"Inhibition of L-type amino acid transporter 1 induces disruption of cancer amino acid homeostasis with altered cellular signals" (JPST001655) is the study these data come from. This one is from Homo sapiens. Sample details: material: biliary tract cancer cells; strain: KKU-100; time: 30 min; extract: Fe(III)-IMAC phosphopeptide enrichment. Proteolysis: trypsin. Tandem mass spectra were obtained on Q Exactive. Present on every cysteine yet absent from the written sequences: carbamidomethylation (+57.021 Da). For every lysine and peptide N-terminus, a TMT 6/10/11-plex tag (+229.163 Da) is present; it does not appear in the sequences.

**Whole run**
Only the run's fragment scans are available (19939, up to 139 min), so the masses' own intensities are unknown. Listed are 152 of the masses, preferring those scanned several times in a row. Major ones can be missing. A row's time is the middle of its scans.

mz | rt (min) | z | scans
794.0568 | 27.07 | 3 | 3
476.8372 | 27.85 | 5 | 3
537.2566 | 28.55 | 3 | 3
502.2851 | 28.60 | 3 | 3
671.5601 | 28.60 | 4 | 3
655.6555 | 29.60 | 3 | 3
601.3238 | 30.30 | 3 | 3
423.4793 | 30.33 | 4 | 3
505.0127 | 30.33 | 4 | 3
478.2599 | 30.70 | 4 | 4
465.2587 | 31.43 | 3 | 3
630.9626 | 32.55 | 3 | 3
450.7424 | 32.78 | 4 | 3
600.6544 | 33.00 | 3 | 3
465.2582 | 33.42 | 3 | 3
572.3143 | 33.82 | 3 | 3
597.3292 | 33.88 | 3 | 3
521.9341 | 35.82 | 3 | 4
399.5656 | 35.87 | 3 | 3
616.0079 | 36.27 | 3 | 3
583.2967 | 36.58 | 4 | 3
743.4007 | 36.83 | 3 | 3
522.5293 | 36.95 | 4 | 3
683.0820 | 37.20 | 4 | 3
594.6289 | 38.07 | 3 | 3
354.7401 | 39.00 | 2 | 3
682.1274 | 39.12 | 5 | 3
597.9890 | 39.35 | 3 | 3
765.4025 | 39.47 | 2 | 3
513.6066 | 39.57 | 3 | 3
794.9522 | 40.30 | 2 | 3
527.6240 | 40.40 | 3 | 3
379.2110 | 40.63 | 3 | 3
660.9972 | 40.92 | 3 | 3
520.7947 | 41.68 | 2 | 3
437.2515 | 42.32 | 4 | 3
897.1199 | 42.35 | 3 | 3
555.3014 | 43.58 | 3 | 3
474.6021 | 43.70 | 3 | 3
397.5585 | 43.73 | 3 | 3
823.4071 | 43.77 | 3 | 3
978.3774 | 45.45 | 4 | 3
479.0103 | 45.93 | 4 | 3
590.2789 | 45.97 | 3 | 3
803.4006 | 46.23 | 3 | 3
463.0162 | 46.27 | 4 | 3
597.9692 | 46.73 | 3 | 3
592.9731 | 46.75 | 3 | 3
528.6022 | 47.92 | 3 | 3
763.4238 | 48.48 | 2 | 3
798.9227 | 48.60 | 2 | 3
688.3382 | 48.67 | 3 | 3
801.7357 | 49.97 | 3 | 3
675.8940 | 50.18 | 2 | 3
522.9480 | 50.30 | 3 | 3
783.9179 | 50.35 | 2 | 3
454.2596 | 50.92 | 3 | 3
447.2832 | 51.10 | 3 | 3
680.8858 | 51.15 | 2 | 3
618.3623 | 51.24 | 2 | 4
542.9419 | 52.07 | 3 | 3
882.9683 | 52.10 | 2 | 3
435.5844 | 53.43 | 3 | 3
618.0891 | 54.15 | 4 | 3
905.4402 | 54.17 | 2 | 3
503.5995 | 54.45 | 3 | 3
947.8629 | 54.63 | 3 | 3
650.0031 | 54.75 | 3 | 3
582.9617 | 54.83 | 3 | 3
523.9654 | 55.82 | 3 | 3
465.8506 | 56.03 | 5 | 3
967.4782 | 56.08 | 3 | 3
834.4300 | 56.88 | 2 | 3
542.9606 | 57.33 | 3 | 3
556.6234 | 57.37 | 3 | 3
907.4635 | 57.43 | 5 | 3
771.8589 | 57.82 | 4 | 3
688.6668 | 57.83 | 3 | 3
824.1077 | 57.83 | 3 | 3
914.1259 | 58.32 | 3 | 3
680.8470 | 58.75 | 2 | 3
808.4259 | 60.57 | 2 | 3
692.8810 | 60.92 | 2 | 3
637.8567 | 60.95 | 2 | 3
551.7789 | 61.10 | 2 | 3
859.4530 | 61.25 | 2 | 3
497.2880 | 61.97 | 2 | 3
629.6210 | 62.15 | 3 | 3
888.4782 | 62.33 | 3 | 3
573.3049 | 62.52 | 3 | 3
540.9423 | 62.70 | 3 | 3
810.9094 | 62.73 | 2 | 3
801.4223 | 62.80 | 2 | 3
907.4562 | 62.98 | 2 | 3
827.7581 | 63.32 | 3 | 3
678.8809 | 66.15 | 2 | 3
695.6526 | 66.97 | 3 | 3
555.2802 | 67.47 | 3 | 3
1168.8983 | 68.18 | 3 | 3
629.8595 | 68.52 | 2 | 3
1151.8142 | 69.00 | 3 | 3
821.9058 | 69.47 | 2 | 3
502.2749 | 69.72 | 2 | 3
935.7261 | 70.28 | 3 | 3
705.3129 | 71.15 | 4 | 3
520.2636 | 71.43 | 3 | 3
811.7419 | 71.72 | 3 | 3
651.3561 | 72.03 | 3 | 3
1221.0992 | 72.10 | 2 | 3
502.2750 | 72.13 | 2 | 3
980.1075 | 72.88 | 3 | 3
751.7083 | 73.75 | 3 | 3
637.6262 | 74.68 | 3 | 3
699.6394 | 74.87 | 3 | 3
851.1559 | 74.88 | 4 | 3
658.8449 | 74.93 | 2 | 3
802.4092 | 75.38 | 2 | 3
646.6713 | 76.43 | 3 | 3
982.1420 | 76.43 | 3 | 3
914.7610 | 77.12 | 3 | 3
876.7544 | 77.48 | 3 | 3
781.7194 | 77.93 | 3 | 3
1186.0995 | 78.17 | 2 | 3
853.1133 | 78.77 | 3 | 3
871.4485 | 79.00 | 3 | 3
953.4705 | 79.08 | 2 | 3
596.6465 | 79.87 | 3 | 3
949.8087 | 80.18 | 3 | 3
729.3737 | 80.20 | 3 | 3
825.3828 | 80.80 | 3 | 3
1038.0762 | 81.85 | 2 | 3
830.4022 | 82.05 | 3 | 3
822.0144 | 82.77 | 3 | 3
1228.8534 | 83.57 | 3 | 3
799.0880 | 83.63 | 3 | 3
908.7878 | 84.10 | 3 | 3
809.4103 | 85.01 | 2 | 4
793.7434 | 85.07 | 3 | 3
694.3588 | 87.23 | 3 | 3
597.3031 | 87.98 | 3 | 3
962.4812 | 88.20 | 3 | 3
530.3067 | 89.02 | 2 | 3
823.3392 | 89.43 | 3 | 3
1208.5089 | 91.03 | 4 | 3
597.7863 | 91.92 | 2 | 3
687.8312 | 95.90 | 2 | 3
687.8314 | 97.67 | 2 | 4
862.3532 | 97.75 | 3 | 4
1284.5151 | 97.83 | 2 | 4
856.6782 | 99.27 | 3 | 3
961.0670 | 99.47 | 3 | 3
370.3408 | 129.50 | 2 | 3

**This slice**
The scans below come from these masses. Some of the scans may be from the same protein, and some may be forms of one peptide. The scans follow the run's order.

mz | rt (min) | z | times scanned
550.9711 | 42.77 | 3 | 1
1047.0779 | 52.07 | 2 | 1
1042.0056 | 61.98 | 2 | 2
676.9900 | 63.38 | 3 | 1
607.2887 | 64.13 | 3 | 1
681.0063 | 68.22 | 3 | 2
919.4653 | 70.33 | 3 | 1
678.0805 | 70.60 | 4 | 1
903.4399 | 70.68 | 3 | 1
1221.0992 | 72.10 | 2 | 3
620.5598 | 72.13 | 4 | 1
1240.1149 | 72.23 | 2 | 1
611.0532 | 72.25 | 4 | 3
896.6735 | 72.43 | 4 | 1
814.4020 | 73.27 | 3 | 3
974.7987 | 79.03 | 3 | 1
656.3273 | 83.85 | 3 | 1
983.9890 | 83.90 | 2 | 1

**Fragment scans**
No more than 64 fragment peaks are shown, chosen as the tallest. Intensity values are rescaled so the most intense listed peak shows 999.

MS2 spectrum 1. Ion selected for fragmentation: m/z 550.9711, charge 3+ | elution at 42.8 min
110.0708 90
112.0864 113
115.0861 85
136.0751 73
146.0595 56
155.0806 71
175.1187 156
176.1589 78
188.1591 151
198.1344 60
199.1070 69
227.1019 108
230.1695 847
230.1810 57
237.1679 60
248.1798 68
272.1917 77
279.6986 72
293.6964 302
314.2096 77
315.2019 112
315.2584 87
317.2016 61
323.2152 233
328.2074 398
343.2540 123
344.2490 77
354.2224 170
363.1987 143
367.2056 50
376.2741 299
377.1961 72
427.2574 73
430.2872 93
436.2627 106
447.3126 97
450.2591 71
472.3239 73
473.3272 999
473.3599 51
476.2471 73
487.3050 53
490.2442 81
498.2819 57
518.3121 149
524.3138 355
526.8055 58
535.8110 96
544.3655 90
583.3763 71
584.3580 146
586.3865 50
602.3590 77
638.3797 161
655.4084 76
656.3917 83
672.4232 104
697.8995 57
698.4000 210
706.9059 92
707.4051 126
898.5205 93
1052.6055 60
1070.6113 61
Proposed peptide: LSRS(ph)PEAQPK (high)
What each peak is:
* 376.27 = y1
* 473.33 = y2
* 237.17 = y2²⁺
* 672.42 = y4
* 898.52 = y6
* 343.25 = b1
* 430.29 = b2
* 586.39 = b3
* 293.70 = b3²⁺
* 377.20 = b4²⁺
* 490.24 = b6²⁺
* 583.38 = y3-H2O
* 584.36 = y3-NH3
* 655.41 = b4-H3PO4
* 328.21 = b4-H3PO4²⁺
* 315.26 = a1
* 518.31 = precursor-H3PO4³⁺
* 112.09 = imm. R-NH3
* 230.17 = whole tag

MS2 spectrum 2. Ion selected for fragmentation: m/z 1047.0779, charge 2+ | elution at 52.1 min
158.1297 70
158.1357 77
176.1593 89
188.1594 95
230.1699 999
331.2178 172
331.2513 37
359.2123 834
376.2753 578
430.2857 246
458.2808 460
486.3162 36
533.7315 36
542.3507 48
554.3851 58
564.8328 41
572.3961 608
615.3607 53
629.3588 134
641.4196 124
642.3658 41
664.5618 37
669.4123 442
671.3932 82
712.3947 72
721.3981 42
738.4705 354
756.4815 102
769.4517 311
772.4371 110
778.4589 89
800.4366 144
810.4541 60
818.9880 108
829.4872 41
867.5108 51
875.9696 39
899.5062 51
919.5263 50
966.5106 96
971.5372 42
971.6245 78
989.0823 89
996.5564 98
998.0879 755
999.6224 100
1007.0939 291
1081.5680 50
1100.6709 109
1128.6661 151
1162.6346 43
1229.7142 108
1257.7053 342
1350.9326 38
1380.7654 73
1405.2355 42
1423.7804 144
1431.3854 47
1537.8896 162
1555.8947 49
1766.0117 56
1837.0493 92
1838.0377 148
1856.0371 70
Proposed peptide: EVPSKEEPS(ph)PVK (high)
What each peak is:
* 376.28 = y1
* 572.40 = y3
* 359.21 = b1
* 458.28 = b2
* 642.37 = b4
* 999.62 = b5
* 1128.67 = b6
* 564.83 = b6²⁺
* 1257.71 = b7
* 629.36 = b7²⁺
* 554.39 = y3-H2O
* 641.42 = y4-H3PO4
* 738.47 = y5-H3PO4
* 867.51 = y6-H3PO4
* 996.56 = y7-H3PO4
* 1537.89 = y10-H3PO4
* 769.45 = y10-H3PO4²⁺
* 818.99 = y11-H3PO4²⁺
* 1423.78 = b9-H3PO4
* 712.39 = b9-H3PO4²⁺
* 810.45 = b11-H3PO4²⁺
* 331.22 = a1
* 430.29 = a2
* 971.62 = a5
* 1100.67 = a6
* 1229.71 = a7
* 998.09 = precursor-H3PO4²⁺
* 542.35 = internal PSK
* 671.39 = internal PSKE
* 800.44 = internal PSKEE
* 230.17 = whole tag

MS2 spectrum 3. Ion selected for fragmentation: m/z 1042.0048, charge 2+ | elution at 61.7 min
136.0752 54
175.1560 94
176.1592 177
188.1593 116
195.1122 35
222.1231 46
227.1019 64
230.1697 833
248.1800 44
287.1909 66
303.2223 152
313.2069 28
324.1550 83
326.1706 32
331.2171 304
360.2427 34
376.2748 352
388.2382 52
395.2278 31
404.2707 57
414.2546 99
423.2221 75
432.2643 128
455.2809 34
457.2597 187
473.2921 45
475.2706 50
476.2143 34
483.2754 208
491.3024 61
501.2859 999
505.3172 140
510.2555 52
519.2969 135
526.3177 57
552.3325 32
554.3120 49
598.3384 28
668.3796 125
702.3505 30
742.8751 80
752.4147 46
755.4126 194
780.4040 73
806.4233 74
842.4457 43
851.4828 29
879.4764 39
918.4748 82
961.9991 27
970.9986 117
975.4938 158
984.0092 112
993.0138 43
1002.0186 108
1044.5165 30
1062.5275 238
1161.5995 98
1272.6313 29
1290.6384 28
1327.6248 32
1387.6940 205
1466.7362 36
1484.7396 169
Proposed peptide: TTS(ph)PPEVSGYSYEK (high)
What each peak is:
* 376.27 = y1
* 505.32 = y2
* 668.38 = y3
* 755.41 = y4
* 918.47 = y5
* 975.49 = y6
* 1062.53 = y7
* 1161.60 = y8
* 1290.64 = y9
* 1387.69 = y10
* 1484.74 = y11
* 742.88 = y11²⁺
* 331.22 = b1
* 432.26 = b2
* 1044.52 = y7-H2O
* 1272.63 = y9-H2O
* 1466.74 = y11-H2O
* 414.25 = b2-H2O
* 501.29 = b3-H3PO4
* 598.34 = b4-H3PO4
* 303.22 = a1
* 404.27 = a2
* 993.01 = precursor-H3PO4²⁺
* 195.11 = internal PP
* 227.10 = internal PE
* 324.16 = internal PPE
* 326.17 = internal PEV
* 423.22 = internal PPEV
* 510.26 = internal PPEVS
* 136.08 = imm. Y
* 230.17 = whole tag

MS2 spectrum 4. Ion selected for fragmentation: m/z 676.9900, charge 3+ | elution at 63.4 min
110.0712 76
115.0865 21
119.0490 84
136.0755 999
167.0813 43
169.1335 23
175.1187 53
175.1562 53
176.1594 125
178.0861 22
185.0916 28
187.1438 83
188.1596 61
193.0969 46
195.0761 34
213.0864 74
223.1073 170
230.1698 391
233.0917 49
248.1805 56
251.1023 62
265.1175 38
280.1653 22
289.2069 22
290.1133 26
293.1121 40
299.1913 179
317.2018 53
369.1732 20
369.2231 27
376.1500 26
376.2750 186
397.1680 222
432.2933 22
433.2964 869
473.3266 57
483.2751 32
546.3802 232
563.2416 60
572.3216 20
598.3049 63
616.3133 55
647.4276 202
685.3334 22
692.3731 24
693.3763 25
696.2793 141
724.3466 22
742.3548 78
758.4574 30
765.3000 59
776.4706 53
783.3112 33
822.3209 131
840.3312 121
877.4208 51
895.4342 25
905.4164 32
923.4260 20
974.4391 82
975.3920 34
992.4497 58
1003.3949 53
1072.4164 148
Proposed peptide: S(ph)PSDSGYSYETIGK (fairly high)
What each peak is:
* 376.28 = y1
* 433.30 = y2
* 546.38 = y3
* 647.43 = y4
* 776.47 = y5
* 397.17 = b1
* 696.28 = b4
* 783.31 = b5
* 840.33 = b6
* 1003.39 = b7
* 758.46 = y5-H2O
* 483.28 = b3-H3PO4
* 563.24 = b3-H2O
* 598.30 = b4-H3PO4
* 685.33 = b5-H3PO4
* 765.30 = b5-H2O
* 742.35 = b6-H3PO4
* 822.32 = b6-H2O
* 905.42 = b7-H3PO4
* 992.45 = b8-H3PO4
* 1072.42 = b8-H2O
* 369.17 = a1
* 167.08 = internal PS-H2O
* 185.09 = internal PS
* 223.11 = internal YS-CO
* 233.09 = internal YS-H2O
* 251.10 = internal YS
* 265.12 = internal YE-CO
* 293.11 = internal YE
* 136.08 = imm. Y
* 230.17 = whole tag

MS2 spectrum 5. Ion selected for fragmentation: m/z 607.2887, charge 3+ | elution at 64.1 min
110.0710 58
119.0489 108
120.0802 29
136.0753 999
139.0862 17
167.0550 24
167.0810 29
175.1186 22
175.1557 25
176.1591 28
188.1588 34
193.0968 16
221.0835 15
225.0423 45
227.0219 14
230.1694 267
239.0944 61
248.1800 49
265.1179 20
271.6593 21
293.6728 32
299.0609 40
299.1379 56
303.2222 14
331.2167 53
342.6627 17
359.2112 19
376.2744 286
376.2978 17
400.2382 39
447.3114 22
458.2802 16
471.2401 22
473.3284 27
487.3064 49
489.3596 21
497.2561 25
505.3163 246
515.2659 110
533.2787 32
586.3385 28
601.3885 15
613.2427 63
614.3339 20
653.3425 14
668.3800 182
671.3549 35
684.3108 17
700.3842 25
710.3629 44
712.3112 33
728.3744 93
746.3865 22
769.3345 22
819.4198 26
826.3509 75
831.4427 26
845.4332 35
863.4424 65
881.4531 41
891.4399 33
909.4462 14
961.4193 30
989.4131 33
Proposed peptide: TS(ph)DVGGYYYEK (high)
What each peak is:
* 376.27 = y1
* 505.32 = y2
* 668.38 = y3
* 831.44 = y4
* 331.22 = b1
* 613.24 = b3
* 712.31 = b4
* 769.33 = b5
* 826.35 = b6
* 989.41 = b7
* 487.31 = y2-H2O
* 400.24 = b2-H3PO4
* 515.27 = b3-H3PO4
* 614.33 = b4-H3PO4
* 671.35 = b5-H3PO4
* 728.37 = b6-H3PO4
* 891.44 = b7-H3PO4
* 303.22 = a1
* 684.31 = a4
* 961.42 = a7
* 136.08 = imm. Y
* 230.17 = whole tag

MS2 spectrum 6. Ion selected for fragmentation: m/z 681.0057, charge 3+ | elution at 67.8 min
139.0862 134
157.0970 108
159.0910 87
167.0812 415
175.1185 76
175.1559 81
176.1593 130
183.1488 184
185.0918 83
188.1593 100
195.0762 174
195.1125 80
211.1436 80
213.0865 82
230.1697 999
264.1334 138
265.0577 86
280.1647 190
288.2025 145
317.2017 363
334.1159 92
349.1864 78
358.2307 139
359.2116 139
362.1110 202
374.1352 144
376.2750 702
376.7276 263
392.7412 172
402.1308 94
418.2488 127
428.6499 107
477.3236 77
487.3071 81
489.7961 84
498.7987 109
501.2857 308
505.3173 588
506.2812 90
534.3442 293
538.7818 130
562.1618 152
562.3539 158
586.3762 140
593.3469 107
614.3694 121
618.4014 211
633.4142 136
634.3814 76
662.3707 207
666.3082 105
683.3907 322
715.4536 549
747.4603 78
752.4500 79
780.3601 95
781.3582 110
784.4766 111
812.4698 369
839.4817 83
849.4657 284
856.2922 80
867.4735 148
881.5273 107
Proposed peptide: SPSLS(ph)PSPPS(ph)PLEK (fairly high) / SPSLSPS(ph)PPS(ph)PLEK (very low)
These differ only in where the modification sits.
What each peak is under the best match:
* 376.28 = y1
* 505.32 = y2
* 618.40 = y3
* 715.45 = y4
* 358.23 = y4²⁺
* 538.78 = y7²⁺
* 317.20 = b1
* 501.29 = b3
* 614.37 = b4
* 487.31 = y2-H2O
* 784.48 = y5-H3PO4
* 392.74 = y5-H3PO4²⁺
* 881.53 = y6-H3PO4
* 489.80 = y7-H3PO4²⁺
* 683.39 = b5-H3PO4
* 867.47 = b7-H3PO4
* 586.38 = a4
* 362.11 = internal PPS(ph)
* 230.17 = whole tag

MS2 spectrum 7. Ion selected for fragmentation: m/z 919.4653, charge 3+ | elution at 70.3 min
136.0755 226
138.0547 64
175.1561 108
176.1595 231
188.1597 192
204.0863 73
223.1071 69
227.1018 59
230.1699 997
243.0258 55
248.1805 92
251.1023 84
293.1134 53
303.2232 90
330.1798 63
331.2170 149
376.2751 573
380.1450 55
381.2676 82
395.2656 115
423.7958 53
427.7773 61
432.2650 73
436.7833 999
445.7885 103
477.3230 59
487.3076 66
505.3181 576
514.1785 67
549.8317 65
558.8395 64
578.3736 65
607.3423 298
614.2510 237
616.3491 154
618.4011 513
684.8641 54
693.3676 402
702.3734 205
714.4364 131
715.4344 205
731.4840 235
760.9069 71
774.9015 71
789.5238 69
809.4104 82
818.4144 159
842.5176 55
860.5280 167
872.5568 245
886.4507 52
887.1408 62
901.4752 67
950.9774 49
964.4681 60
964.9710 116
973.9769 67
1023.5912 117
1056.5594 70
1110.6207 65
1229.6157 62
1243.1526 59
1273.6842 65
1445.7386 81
Proposed peptide: TTKT(ph)PEDGDYSYEIIEK (high)
What each peak is:
* 376.28 = y1
* 505.32 = y2
* 618.40 = y3
* 731.48 = y4
* 860.53 = y5
* 1023.59 = y6
* 1110.62 = y7
* 1273.68 = y8
* 1445.74 = y10
* 331.22 = b1
* 432.27 = b2
* 789.52 = b3
* 395.27 = b3²⁺
* 487.31 = y2-H2O
* 842.52 = y5-H2O
* 872.56 = b4-H3PO4
* 436.78 = b4-H3PO4²⁺
* 549.83 = b6-H3PO4²⁺
* 607.34 = b7-H3PO4²⁺
* 693.37 = b9-H3PO4²⁺
* 774.90 = b10-H3PO4²⁺
* 818.41 = b11-H3PO4²⁺
* 964.47 = b13-H3PO4²⁺
* 303.22 = a1
* 223.11 = internal YS-CO
* 227.10 = internal PE
* 251.10 = internal YS
* 293.11 = internal YE
* 380.15 = internal SYE
* 514.18 = internal PEDGD
* 136.08 = imm. Y
* 230.17 = whole tag
* 964.97 = b13-H3PO4²⁺ isotope

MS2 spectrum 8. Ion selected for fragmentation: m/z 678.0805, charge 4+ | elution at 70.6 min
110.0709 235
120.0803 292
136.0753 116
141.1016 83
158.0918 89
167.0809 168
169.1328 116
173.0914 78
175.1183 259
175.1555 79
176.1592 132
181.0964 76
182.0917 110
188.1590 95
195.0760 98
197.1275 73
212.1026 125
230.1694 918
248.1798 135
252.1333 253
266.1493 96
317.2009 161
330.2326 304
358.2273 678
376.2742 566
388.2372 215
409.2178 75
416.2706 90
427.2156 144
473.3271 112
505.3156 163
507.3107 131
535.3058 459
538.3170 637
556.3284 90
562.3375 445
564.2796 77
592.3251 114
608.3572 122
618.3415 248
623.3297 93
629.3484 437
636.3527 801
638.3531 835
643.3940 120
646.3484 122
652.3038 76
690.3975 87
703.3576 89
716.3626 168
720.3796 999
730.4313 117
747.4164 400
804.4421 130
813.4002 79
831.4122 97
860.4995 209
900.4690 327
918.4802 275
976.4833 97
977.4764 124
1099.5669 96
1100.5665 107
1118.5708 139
Proposed peptide: SAFTPATATGSS(ph)PS(ph)PVLGQGEK picked at isotope +1 (very low) / SAFTPAT(ph)ATGSS(ph)PSPVLGQGEK picked at isotope +1 (very low) / SAFTPAT(ph)ATGSSPS(ph)PVLGQGEK picked at isotope +1 (very low) / SAFTPATAT(ph)GSS(ph)PSPVLGQGEK picked at isotope +1 (very low)
These differ only in where the modification sits.
What each peak is under the best match:
* 376.27 = y1
* 505.32 = y2
* 562.34 = y3
* 690.40 = y4
* 747.42 = y5
* 860.50 = y6
* 317.20 = b1
* 388.24 = b2
* 535.31 = b3
* 636.35 = b4
* 804.44 = b6
* 618.34 = b4-H2O
* 507.31 = a3
* 608.36 = a4
* 120.08 = imm. F
* 230.17 = whole tag

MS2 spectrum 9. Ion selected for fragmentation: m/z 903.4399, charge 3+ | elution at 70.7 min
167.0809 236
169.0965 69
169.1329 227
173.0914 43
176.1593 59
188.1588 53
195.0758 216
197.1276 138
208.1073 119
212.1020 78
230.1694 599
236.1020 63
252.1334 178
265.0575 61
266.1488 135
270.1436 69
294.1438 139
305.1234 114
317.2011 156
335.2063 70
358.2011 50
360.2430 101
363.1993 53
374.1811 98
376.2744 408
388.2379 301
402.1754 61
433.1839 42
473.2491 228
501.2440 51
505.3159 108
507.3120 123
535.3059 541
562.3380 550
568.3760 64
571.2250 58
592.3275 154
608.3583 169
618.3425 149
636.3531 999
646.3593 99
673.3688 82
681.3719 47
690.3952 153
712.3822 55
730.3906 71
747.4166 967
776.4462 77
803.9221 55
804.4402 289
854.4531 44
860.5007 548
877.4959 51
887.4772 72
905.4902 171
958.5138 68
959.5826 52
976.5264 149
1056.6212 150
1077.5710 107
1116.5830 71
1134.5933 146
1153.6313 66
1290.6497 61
Proposed peptide: SAFTPATATGSS(ph)PS(ph)PVLGQGEK (fairly high) / SAFTPATATGS(ph)SPS(ph)PVLGQGEK (very low)
These differ only in where the modification sits.
What each peak is under the best match:
* 376.27 = y1
* 505.32 = y2
* 562.34 = y3
* 690.40 = y4
* 747.42 = y5
* 860.50 = y6
* 1056.62 = y8
* 317.20 = b1
* 388.24 = b2
* 535.31 = b3
* 636.35 = b4
* 804.44 = b6
* 905.49 = b7
* 976.53 = b8
* 1077.57 = b9
* 1134.59 = b10
* 673.37 = y4-NH3
* 730.39 = y5-NH3
* 618.34 = b4-H2O
* 887.48 = b7-H2O
* 958.51 = b8-H2O
* 1116.58 = b10-H2O
* 1290.65 = b12-H3PO4
* 360.24 = a2
* 507.31 = a3
* 608.36 = a4
* 776.45 = a6
* 877.50 = a7
* 169.10 = internal PA
* 169.13 = internal PV-CO
* 173.09 = internal AT
* 197.13 = internal PV
* 252.13 = internal TPA-H2O
* 265.06 = internal S(ph)P
* 270.14 = internal TPA
* 230.17 = whole tag

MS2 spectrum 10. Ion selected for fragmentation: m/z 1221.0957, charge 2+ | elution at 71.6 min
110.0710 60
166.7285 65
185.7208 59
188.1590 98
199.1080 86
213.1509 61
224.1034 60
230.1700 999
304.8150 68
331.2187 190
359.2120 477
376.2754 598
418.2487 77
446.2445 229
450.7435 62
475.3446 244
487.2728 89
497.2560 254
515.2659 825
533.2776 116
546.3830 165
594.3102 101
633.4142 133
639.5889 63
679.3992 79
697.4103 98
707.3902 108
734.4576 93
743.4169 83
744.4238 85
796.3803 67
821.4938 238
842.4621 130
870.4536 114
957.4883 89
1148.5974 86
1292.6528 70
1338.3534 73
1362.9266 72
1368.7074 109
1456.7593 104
Proposed peptide: ESSPLYS(ph)PTFSDSTSAVK (medium) / ESSPLY(ph)SPTFSDSTSAVK (very low)
These differ only in where the modification sits.
What each peak is under the best match:
* 376.28 = y1
* 475.34 = y2
* 546.38 = y3
* 633.41 = y4
* 734.46 = y5
* 821.49 = y6
* 1368.71 = y11
* 359.21 = b1
* 446.24 = b2
* 533.28 = b3
* 743.42 = b5
* 515.27 = b3-H2O
* 331.22 = a1
* 418.25 = a2
* 199.11 = internal PT
* 230.17 = whole tag

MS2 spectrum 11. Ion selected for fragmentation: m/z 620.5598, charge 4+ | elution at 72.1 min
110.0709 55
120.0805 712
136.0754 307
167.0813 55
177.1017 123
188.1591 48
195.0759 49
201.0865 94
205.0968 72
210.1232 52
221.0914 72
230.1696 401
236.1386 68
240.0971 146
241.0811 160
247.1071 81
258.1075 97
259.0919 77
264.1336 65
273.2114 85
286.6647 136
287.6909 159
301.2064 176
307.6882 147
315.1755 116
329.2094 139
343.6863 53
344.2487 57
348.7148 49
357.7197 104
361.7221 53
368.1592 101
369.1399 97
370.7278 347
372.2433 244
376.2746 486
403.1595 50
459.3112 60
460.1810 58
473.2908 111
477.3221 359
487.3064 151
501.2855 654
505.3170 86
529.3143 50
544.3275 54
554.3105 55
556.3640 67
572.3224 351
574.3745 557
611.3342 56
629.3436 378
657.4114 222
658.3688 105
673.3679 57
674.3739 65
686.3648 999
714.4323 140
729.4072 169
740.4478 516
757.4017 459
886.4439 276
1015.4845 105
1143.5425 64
Proposed peptide: AAEAGGAEEQYGFLTT(ph)PTK (high)
What each peak is:
* 376.27 = y1
* 477.32 = y2
* 574.37 = y3
* 287.69 = y3²⁺
* 301.21 = b1
* 372.24 = b2
* 501.29 = b3
* 572.32 = b4
* 629.34 = b5
* 686.36 = b6
* 757.40 = b7
* 886.44 = b8
* 1015.48 = b9
* 1143.54 = b10
* 459.31 = y2-H2O
* 556.36 = y3-H2O
* 657.41 = y4-H3PO4
* 329.21 = y4-H3PO4²⁺
* 554.31 = b4-H2O
* 611.33 = b5-H2O
* 273.21 = a1
* 344.25 = a2
* 473.29 = a3
* 544.33 = a4
* 658.37 = a6
* 729.41 = a7
* 177.10 = internal GF-CO
* 201.09 = internal AE
* 205.10 = internal GF
* 221.09 = internal YG
* 240.10 = internal EQ-H2O
* 241.08 = internal EE-H2O
* 258.11 = internal EQ
* 259.09 = internal EE
* 368.16 = internal YGF
* 120.08 = imm. F
* 136.08 = imm. Y
* 230.17 = whole tag

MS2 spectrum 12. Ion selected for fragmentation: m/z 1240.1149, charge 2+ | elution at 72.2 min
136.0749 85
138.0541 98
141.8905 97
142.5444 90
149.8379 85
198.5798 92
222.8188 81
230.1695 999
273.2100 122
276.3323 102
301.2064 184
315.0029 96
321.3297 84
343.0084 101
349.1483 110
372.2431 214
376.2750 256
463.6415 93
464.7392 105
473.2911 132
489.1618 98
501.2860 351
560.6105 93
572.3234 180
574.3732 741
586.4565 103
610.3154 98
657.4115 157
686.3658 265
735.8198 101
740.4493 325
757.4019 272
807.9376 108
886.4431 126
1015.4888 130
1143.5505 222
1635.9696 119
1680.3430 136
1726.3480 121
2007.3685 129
The same neutral mass as scan 11, at another charge and at about the same time. The peaks in common include scan 11's b4, b6, b7, b8, b9, b10, y1 and y3.
Proposed peptide: AAEAGGAEEQYGFLTT(ph)PTK (fairly high)
What each peak is:
* 376.28 = y1
* 574.37 = y3
* 301.21 = b1
* 372.24 = b2
* 501.29 = b3
* 572.32 = b4
* 686.37 = b6
* 757.40 = b7
* 886.44 = b8
* 1015.49 = b9
* 1143.55 = b10
* 657.41 = y4-H3PO4
* 273.21 = a1
* 473.29 = a3
* 349.15 = internal QYG
* 136.07 = imm. Y
* 230.17 = whole tag

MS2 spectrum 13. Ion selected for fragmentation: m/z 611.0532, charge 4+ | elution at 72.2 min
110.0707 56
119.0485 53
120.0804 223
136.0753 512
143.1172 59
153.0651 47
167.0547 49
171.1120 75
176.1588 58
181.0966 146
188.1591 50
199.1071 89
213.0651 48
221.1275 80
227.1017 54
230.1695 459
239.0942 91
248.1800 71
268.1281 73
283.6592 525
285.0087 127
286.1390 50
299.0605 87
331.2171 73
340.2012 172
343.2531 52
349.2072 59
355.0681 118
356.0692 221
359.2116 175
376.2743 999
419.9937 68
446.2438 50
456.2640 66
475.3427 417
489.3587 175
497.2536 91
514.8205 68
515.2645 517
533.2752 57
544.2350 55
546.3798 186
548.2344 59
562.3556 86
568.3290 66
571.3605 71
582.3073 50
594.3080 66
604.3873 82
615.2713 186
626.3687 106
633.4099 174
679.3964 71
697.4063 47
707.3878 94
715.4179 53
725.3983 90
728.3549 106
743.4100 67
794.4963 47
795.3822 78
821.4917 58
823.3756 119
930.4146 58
Proposed peptide: ESSPLYS(ph)PTFSDSTSAVK (low) / ESSPLY(ph)SPTFSDSTSAVK (very low) / ESSPLYSPT(ph)FSDSTSAVK (very low) / ESSPLYSPTFS(ph)DSTSAVK (very low)
These differ only in where the modification sits.
What each peak is under the best match:
* 376.27 = y1
* 475.34 = y2
* 546.38 = y3
* 633.41 = y4
* 821.49 = y6
* 359.21 = b1
* 446.24 = b2
* 533.28 = b3
* 743.41 = b5
* 515.26 = b3-H2O
* 725.40 = b5-H2O
* 331.22 = a1
* 715.42 = a5
* 143.12 = internal AV-CO
* 171.11 = internal AV
* 181.10 = internal PT-H2O
* 199.11 = internal PT
* 548.23 = internal PTFSD
* 120.08 = imm. F
* 136.08 = imm. Y
* 230.17 = whole tag

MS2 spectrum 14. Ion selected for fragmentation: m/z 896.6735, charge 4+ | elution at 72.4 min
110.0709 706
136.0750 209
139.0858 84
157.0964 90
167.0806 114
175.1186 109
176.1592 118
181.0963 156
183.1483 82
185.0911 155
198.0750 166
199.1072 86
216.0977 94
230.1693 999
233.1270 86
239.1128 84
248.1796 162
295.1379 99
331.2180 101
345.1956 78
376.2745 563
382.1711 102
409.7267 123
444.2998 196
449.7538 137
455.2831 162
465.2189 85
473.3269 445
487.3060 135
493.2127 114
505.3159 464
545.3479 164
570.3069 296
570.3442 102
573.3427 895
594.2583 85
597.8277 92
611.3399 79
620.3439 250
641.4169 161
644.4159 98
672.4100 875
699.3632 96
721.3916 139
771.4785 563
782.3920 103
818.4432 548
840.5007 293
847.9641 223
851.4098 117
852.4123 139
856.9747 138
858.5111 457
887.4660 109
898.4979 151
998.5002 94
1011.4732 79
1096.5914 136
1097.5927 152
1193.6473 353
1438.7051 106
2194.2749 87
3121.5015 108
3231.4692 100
Proposed peptide: TLEVVSPSQSVTGSAGHT(ph)PYYQS(ph)PTDEK (very low) / TLEVVSPS(ph)QSVTGSAGHTPYYQS(ph)PTDEK (very low) / TLEVVSPSQS(ph)VTGSAGHTPYYQS(ph)PTDEK (very low) / TLEVVSPSQSVTGS(ph)AGHTPYYQS(ph)PTDEK (very low)
These differ only in where the modification sits.
What each peak is under the best match:
* 376.27 = y1
* 505.32 = y2
* 620.34 = y3
* 721.39 = y4
* 818.44 = y5
* 409.73 = y5²⁺
* 331.22 = b1
* 444.30 = b2
* 573.34 = b3
* 672.41 = b4
* 771.48 = b5
* 858.51 = b6
* 487.31 = y2-H2O
* 887.47 = y6-H3PO4
* 1438.71 = y10-H3PO4
* 840.50 = b6-H2O
* 545.35 = a3
* 644.42 = a4
* 157.10 = internal SP-CO
* 167.08 = internal SP-H2O
* 181.10 = internal PT-H2O
* 185.09 = internal SP
* 199.11 = internal PT
* 216.10 = internal SQ
* 110.07 = imm. H
* 136.08 = imm. Y
* 230.17 = whole tag

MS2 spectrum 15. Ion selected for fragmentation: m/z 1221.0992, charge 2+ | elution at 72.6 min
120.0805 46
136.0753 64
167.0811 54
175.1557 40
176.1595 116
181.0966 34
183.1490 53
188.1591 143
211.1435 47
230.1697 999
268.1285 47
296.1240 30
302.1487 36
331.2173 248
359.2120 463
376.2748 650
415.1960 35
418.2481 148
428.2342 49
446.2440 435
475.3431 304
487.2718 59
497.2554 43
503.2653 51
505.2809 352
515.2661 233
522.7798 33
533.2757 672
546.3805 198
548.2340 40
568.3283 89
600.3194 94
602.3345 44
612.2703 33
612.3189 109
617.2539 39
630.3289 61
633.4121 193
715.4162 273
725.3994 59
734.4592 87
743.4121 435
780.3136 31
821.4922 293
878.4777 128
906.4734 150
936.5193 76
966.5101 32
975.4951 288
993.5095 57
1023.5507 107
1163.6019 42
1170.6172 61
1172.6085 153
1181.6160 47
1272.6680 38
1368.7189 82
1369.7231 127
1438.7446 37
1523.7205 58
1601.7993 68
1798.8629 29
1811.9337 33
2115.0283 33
Proposed peptide: ESSPLYS(ph)PTFSDSTSAVK (fairly high) / ESSPLYSPT(ph)FSDSTSAVK (very low)
These differ only in where the modification sits.
What each peak is under the best match:
* 376.27 = y1
* 475.34 = y2
* 546.38 = y3
* 633.41 = y4
* 734.46 = y5
* 821.49 = y6
* 936.52 = y7
* 1023.55 = y8
* 1170.62 = y9
* 1368.72 = y11
* 359.21 = b1
* 446.24 = b2
* 533.28 = b3
* 630.33 = b4
* 743.41 = b5
* 906.47 = b6
* 428.23 = b2-H2O
* 515.27 = b3-H2O
* 612.32 = b4-H2O
* 725.40 = b5-H2O
* 975.50 = b7-H3PO4
* 331.22 = a1
* 418.25 = a2
* 505.28 = a3
* 602.33 = a4
* 715.42 = a5
* 878.48 = a6
* 183.15 = internal PL-CO
* 211.14 = internal PL
* 548.23 = internal PTFSD
* 120.08 = imm. F
* 136.08 = imm. Y
* 230.17 = whole tag
* 1369.72 = y11 isotope

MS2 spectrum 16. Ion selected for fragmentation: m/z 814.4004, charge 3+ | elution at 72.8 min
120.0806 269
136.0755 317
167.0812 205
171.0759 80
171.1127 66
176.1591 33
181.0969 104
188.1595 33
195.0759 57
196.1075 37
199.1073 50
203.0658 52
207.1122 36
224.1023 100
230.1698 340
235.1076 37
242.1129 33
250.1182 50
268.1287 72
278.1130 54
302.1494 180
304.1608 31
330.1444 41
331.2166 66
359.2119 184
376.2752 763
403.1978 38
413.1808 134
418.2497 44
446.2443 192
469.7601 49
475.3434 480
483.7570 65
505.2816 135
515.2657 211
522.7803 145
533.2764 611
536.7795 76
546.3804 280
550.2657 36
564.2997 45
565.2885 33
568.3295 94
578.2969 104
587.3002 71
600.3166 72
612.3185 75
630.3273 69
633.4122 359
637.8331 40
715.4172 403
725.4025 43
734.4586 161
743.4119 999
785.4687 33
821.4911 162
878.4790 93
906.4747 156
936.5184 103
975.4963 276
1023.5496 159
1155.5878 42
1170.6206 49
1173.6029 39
Same neutral mass as scan 15, at another charge and at about the same time. Recurring here: scan 15's y2, y3, y4, y5, y6, y7, y8 and y9.
Proposed peptide: ESSPLYS(ph)PTFSDSTSAVK (high)
What each peak is:
* 376.28 = y1
* 475.34 = y2
* 546.38 = y3
* 633.41 = y4
* 734.46 = y5
* 821.49 = y6
* 936.52 = y7
* 1023.55 = y8
* 1170.62 = y9
* 359.21 = b1
* 446.24 = b2
* 533.28 = b3
* 630.33 = b4
* 743.41 = b5
* 906.47 = b6
* 515.27 = b3-H2O
* 612.32 = b4-H2O
* 725.40 = b5-H2O
* 975.50 = b7-H3PO4
* 1173.60 = b9-H3PO4
* 331.22 = a1
* 418.25 = a2
* 505.28 = a3
* 715.42 = a5
* 878.48 = a6
* 171.11 = internal AV
* 181.10 = internal PT-H2O
* 199.11 = internal PT
* 203.07 = internal SD
* 207.11 = internal FS-CO
* 235.11 = internal FS
* 120.08 = imm. F
* 136.08 = imm. Y
* 230.17 = whole tag

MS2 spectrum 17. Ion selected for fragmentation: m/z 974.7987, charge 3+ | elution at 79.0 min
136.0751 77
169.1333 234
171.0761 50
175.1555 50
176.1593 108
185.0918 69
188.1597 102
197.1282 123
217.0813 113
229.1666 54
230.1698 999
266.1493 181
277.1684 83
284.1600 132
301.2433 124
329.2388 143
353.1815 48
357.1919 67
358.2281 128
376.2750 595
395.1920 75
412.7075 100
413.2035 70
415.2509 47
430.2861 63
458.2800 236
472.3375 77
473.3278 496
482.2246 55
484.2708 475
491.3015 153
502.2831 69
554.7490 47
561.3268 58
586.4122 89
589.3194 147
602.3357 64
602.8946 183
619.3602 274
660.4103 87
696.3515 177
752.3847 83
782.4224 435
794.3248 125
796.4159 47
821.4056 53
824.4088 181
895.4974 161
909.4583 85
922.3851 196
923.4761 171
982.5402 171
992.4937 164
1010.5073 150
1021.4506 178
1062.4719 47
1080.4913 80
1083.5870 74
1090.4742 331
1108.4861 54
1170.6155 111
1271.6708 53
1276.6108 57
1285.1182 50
Proposed peptide: QGS(ph)PDQVSPVSEMTSTSLYQDK (high)
What each peak is:
* 376.28 = y1
* 491.30 = y2
* 619.36 = y3
* 782.42 = y4
* 982.54 = y6
* 1083.59 = y7
* 1170.62 = y8
* 1271.67 = y9
* 358.23 = b1
* 415.25 = b2
* 794.32 = b5
* 922.39 = b6
* 1021.45 = b7
* 1108.49 = b8
* 602.34 = y3-NH3
* 992.49 = y16-NH3²⁺
* 484.27 = b3-H3PO4
* 696.35 = b5-H3PO4
* 824.41 = b6-H3PO4
* 923.48 = b7-H3PO4
* 1010.51 = b8-H3PO4
* 1090.47 = b8-H2O
* 1080.49 = a8
* 169.13 = internal PV-CO
* 185.09 = internal SP
* 197.13 = internal PV
* 217.08 = internal SE
* 266.15 = internal VSP-H2O
* 284.16 = internal VSP
* 413.20 = internal PVSE
* 136.08 = imm. Y
* 230.17 = whole tag

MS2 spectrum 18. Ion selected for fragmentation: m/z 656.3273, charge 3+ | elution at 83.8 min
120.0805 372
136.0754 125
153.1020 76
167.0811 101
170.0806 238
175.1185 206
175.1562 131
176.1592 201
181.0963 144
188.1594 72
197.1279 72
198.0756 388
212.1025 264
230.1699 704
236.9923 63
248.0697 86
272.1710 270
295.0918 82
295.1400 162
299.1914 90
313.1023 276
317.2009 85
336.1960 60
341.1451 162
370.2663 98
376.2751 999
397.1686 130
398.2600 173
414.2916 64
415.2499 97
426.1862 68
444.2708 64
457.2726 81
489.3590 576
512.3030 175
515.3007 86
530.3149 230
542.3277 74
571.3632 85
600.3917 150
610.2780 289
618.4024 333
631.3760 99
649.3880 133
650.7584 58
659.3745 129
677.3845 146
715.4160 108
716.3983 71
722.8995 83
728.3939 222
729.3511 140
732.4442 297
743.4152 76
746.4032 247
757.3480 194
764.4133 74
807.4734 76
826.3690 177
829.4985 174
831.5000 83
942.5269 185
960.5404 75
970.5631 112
Proposed peptide: S(ph)VNFSLT(ph)PNEIK (fairly high)
What each peak is:
* 376.28 = y1
* 489.36 = y2
* 618.40 = y3
* 732.44 = y4
* 829.50 = y5
* 415.25 = y5²⁺
* 397.17 = b1
* 610.28 = b3
* 757.35 = b4
* 600.39 = y3-H2O
* 715.42 = y4-NH3
* 398.26 = b2-H3PO4
* 512.30 = b3-H3PO4
* 659.37 = b4-H3PO4
* 746.40 = b5-H3PO4
* 826.37 = b5-H2O
* 729.35 = a4
* 212.10 = internal PN
* 341.15 = internal PNE
* 120.08 = imm. F
* 230.17 = whole tag

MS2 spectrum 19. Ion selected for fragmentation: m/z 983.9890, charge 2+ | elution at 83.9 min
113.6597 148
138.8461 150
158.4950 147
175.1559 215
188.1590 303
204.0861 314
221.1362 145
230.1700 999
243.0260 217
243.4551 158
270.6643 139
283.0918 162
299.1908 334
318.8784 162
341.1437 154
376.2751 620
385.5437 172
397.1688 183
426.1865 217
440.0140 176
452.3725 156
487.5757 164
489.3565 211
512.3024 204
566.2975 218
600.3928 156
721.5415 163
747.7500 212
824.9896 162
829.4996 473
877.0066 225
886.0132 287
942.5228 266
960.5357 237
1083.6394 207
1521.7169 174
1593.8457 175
Same neutral mass as scan 18, in a different charge state and at about the same time. Recurring here: scan 18's b1, y1, y2 and y5.
Proposed peptide: S(ph)VNFSLT(ph)PNEIK (medium) / S(ph)VNFS(ph)LTPNEIK (very low)
These differ only in where the modification sits.
What each peak is under the best match:
* 376.28 = y1
* 489.36 = y2
* 829.50 = y5
* 397.17 = b1
* 600.39 = y3-H2O
* 512.30 = b3-H3PO4
* 341.14 = internal PNE
* 230.17 = whole tag

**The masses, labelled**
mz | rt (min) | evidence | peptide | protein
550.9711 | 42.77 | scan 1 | LSRS(ph)PEAQPK | ADAR
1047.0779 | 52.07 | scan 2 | EVPSKEEPS(ph)PVK | MAP1B
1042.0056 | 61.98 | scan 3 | TTS(ph)PPEVSGYSYEK | MAP1B
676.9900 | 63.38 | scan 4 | S(ph)PSDSGYSYETIGK | MAP1B
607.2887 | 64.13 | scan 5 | TS(ph)DVGGYYYEK | MAP1B
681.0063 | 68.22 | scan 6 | SPSLS(ph)PSPPS(ph)PLEK (site uncertain) | MAP1B
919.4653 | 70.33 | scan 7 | TTKT(ph)PEDGDYSYEIIEK | MAP1B
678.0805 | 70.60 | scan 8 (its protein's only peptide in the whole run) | SAFTPATATGSS(ph)PS(ph)PVLGQGEK picked at isotope +1 (only a guess) | ITSN1, if the peptide is right (rests on one peptide)
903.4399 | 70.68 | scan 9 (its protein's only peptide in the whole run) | SAFTPATATGSS(ph)PS(ph)PVLGQGEK (site uncertain) | ITSN1 (rests on one peptide)
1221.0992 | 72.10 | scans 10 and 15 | ESSPLYS(ph)PTFSDSTSAVK (site uncertain) | MAP1B
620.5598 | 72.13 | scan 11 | AAEAGGAEEQYGFLTT(ph)PTK | MAP1B
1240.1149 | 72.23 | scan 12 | AAEAGGAEEQYGFLTT(ph)PTK | MAP1B
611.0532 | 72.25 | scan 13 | ESSPLYS(ph)PTFSDSTSAVK (site uncertain) | MAP1B
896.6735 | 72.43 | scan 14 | TLEVVSPSQSVTGSAGHT(ph)PYYQS(ph)PTDEK (only a guess) | MAP1B, if the peptide is right
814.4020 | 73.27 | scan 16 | ESSPLYS(ph)PTFSDSTSAVK | MAP1B
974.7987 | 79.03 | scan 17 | QGS(ph)PDQVSPVSEMTSTSLYQDK | MAP1B
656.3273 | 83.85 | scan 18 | S(ph)VNFSLT(ph)PNEIK | MAP1B
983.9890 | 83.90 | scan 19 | S(ph)VNFSLT(ph)PNEIK (site uncertain) | MAP1B

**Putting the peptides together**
- Scans 2, 3, 4, 5, 6, 7, 10, 11, 12, 13, 15, 16, 17, 18 and 19: 10 peptides of Microtubule-associated protein 1B (MAP1B, P46821). These scans cover residues 606-617, 1052-1070, 1256-1269, 1276-1287, 1436-1457, 1791-1808, 1898-1908, 1915-1945 and 1963-1976 of its 2468 residues. Scan 14 may belong here too.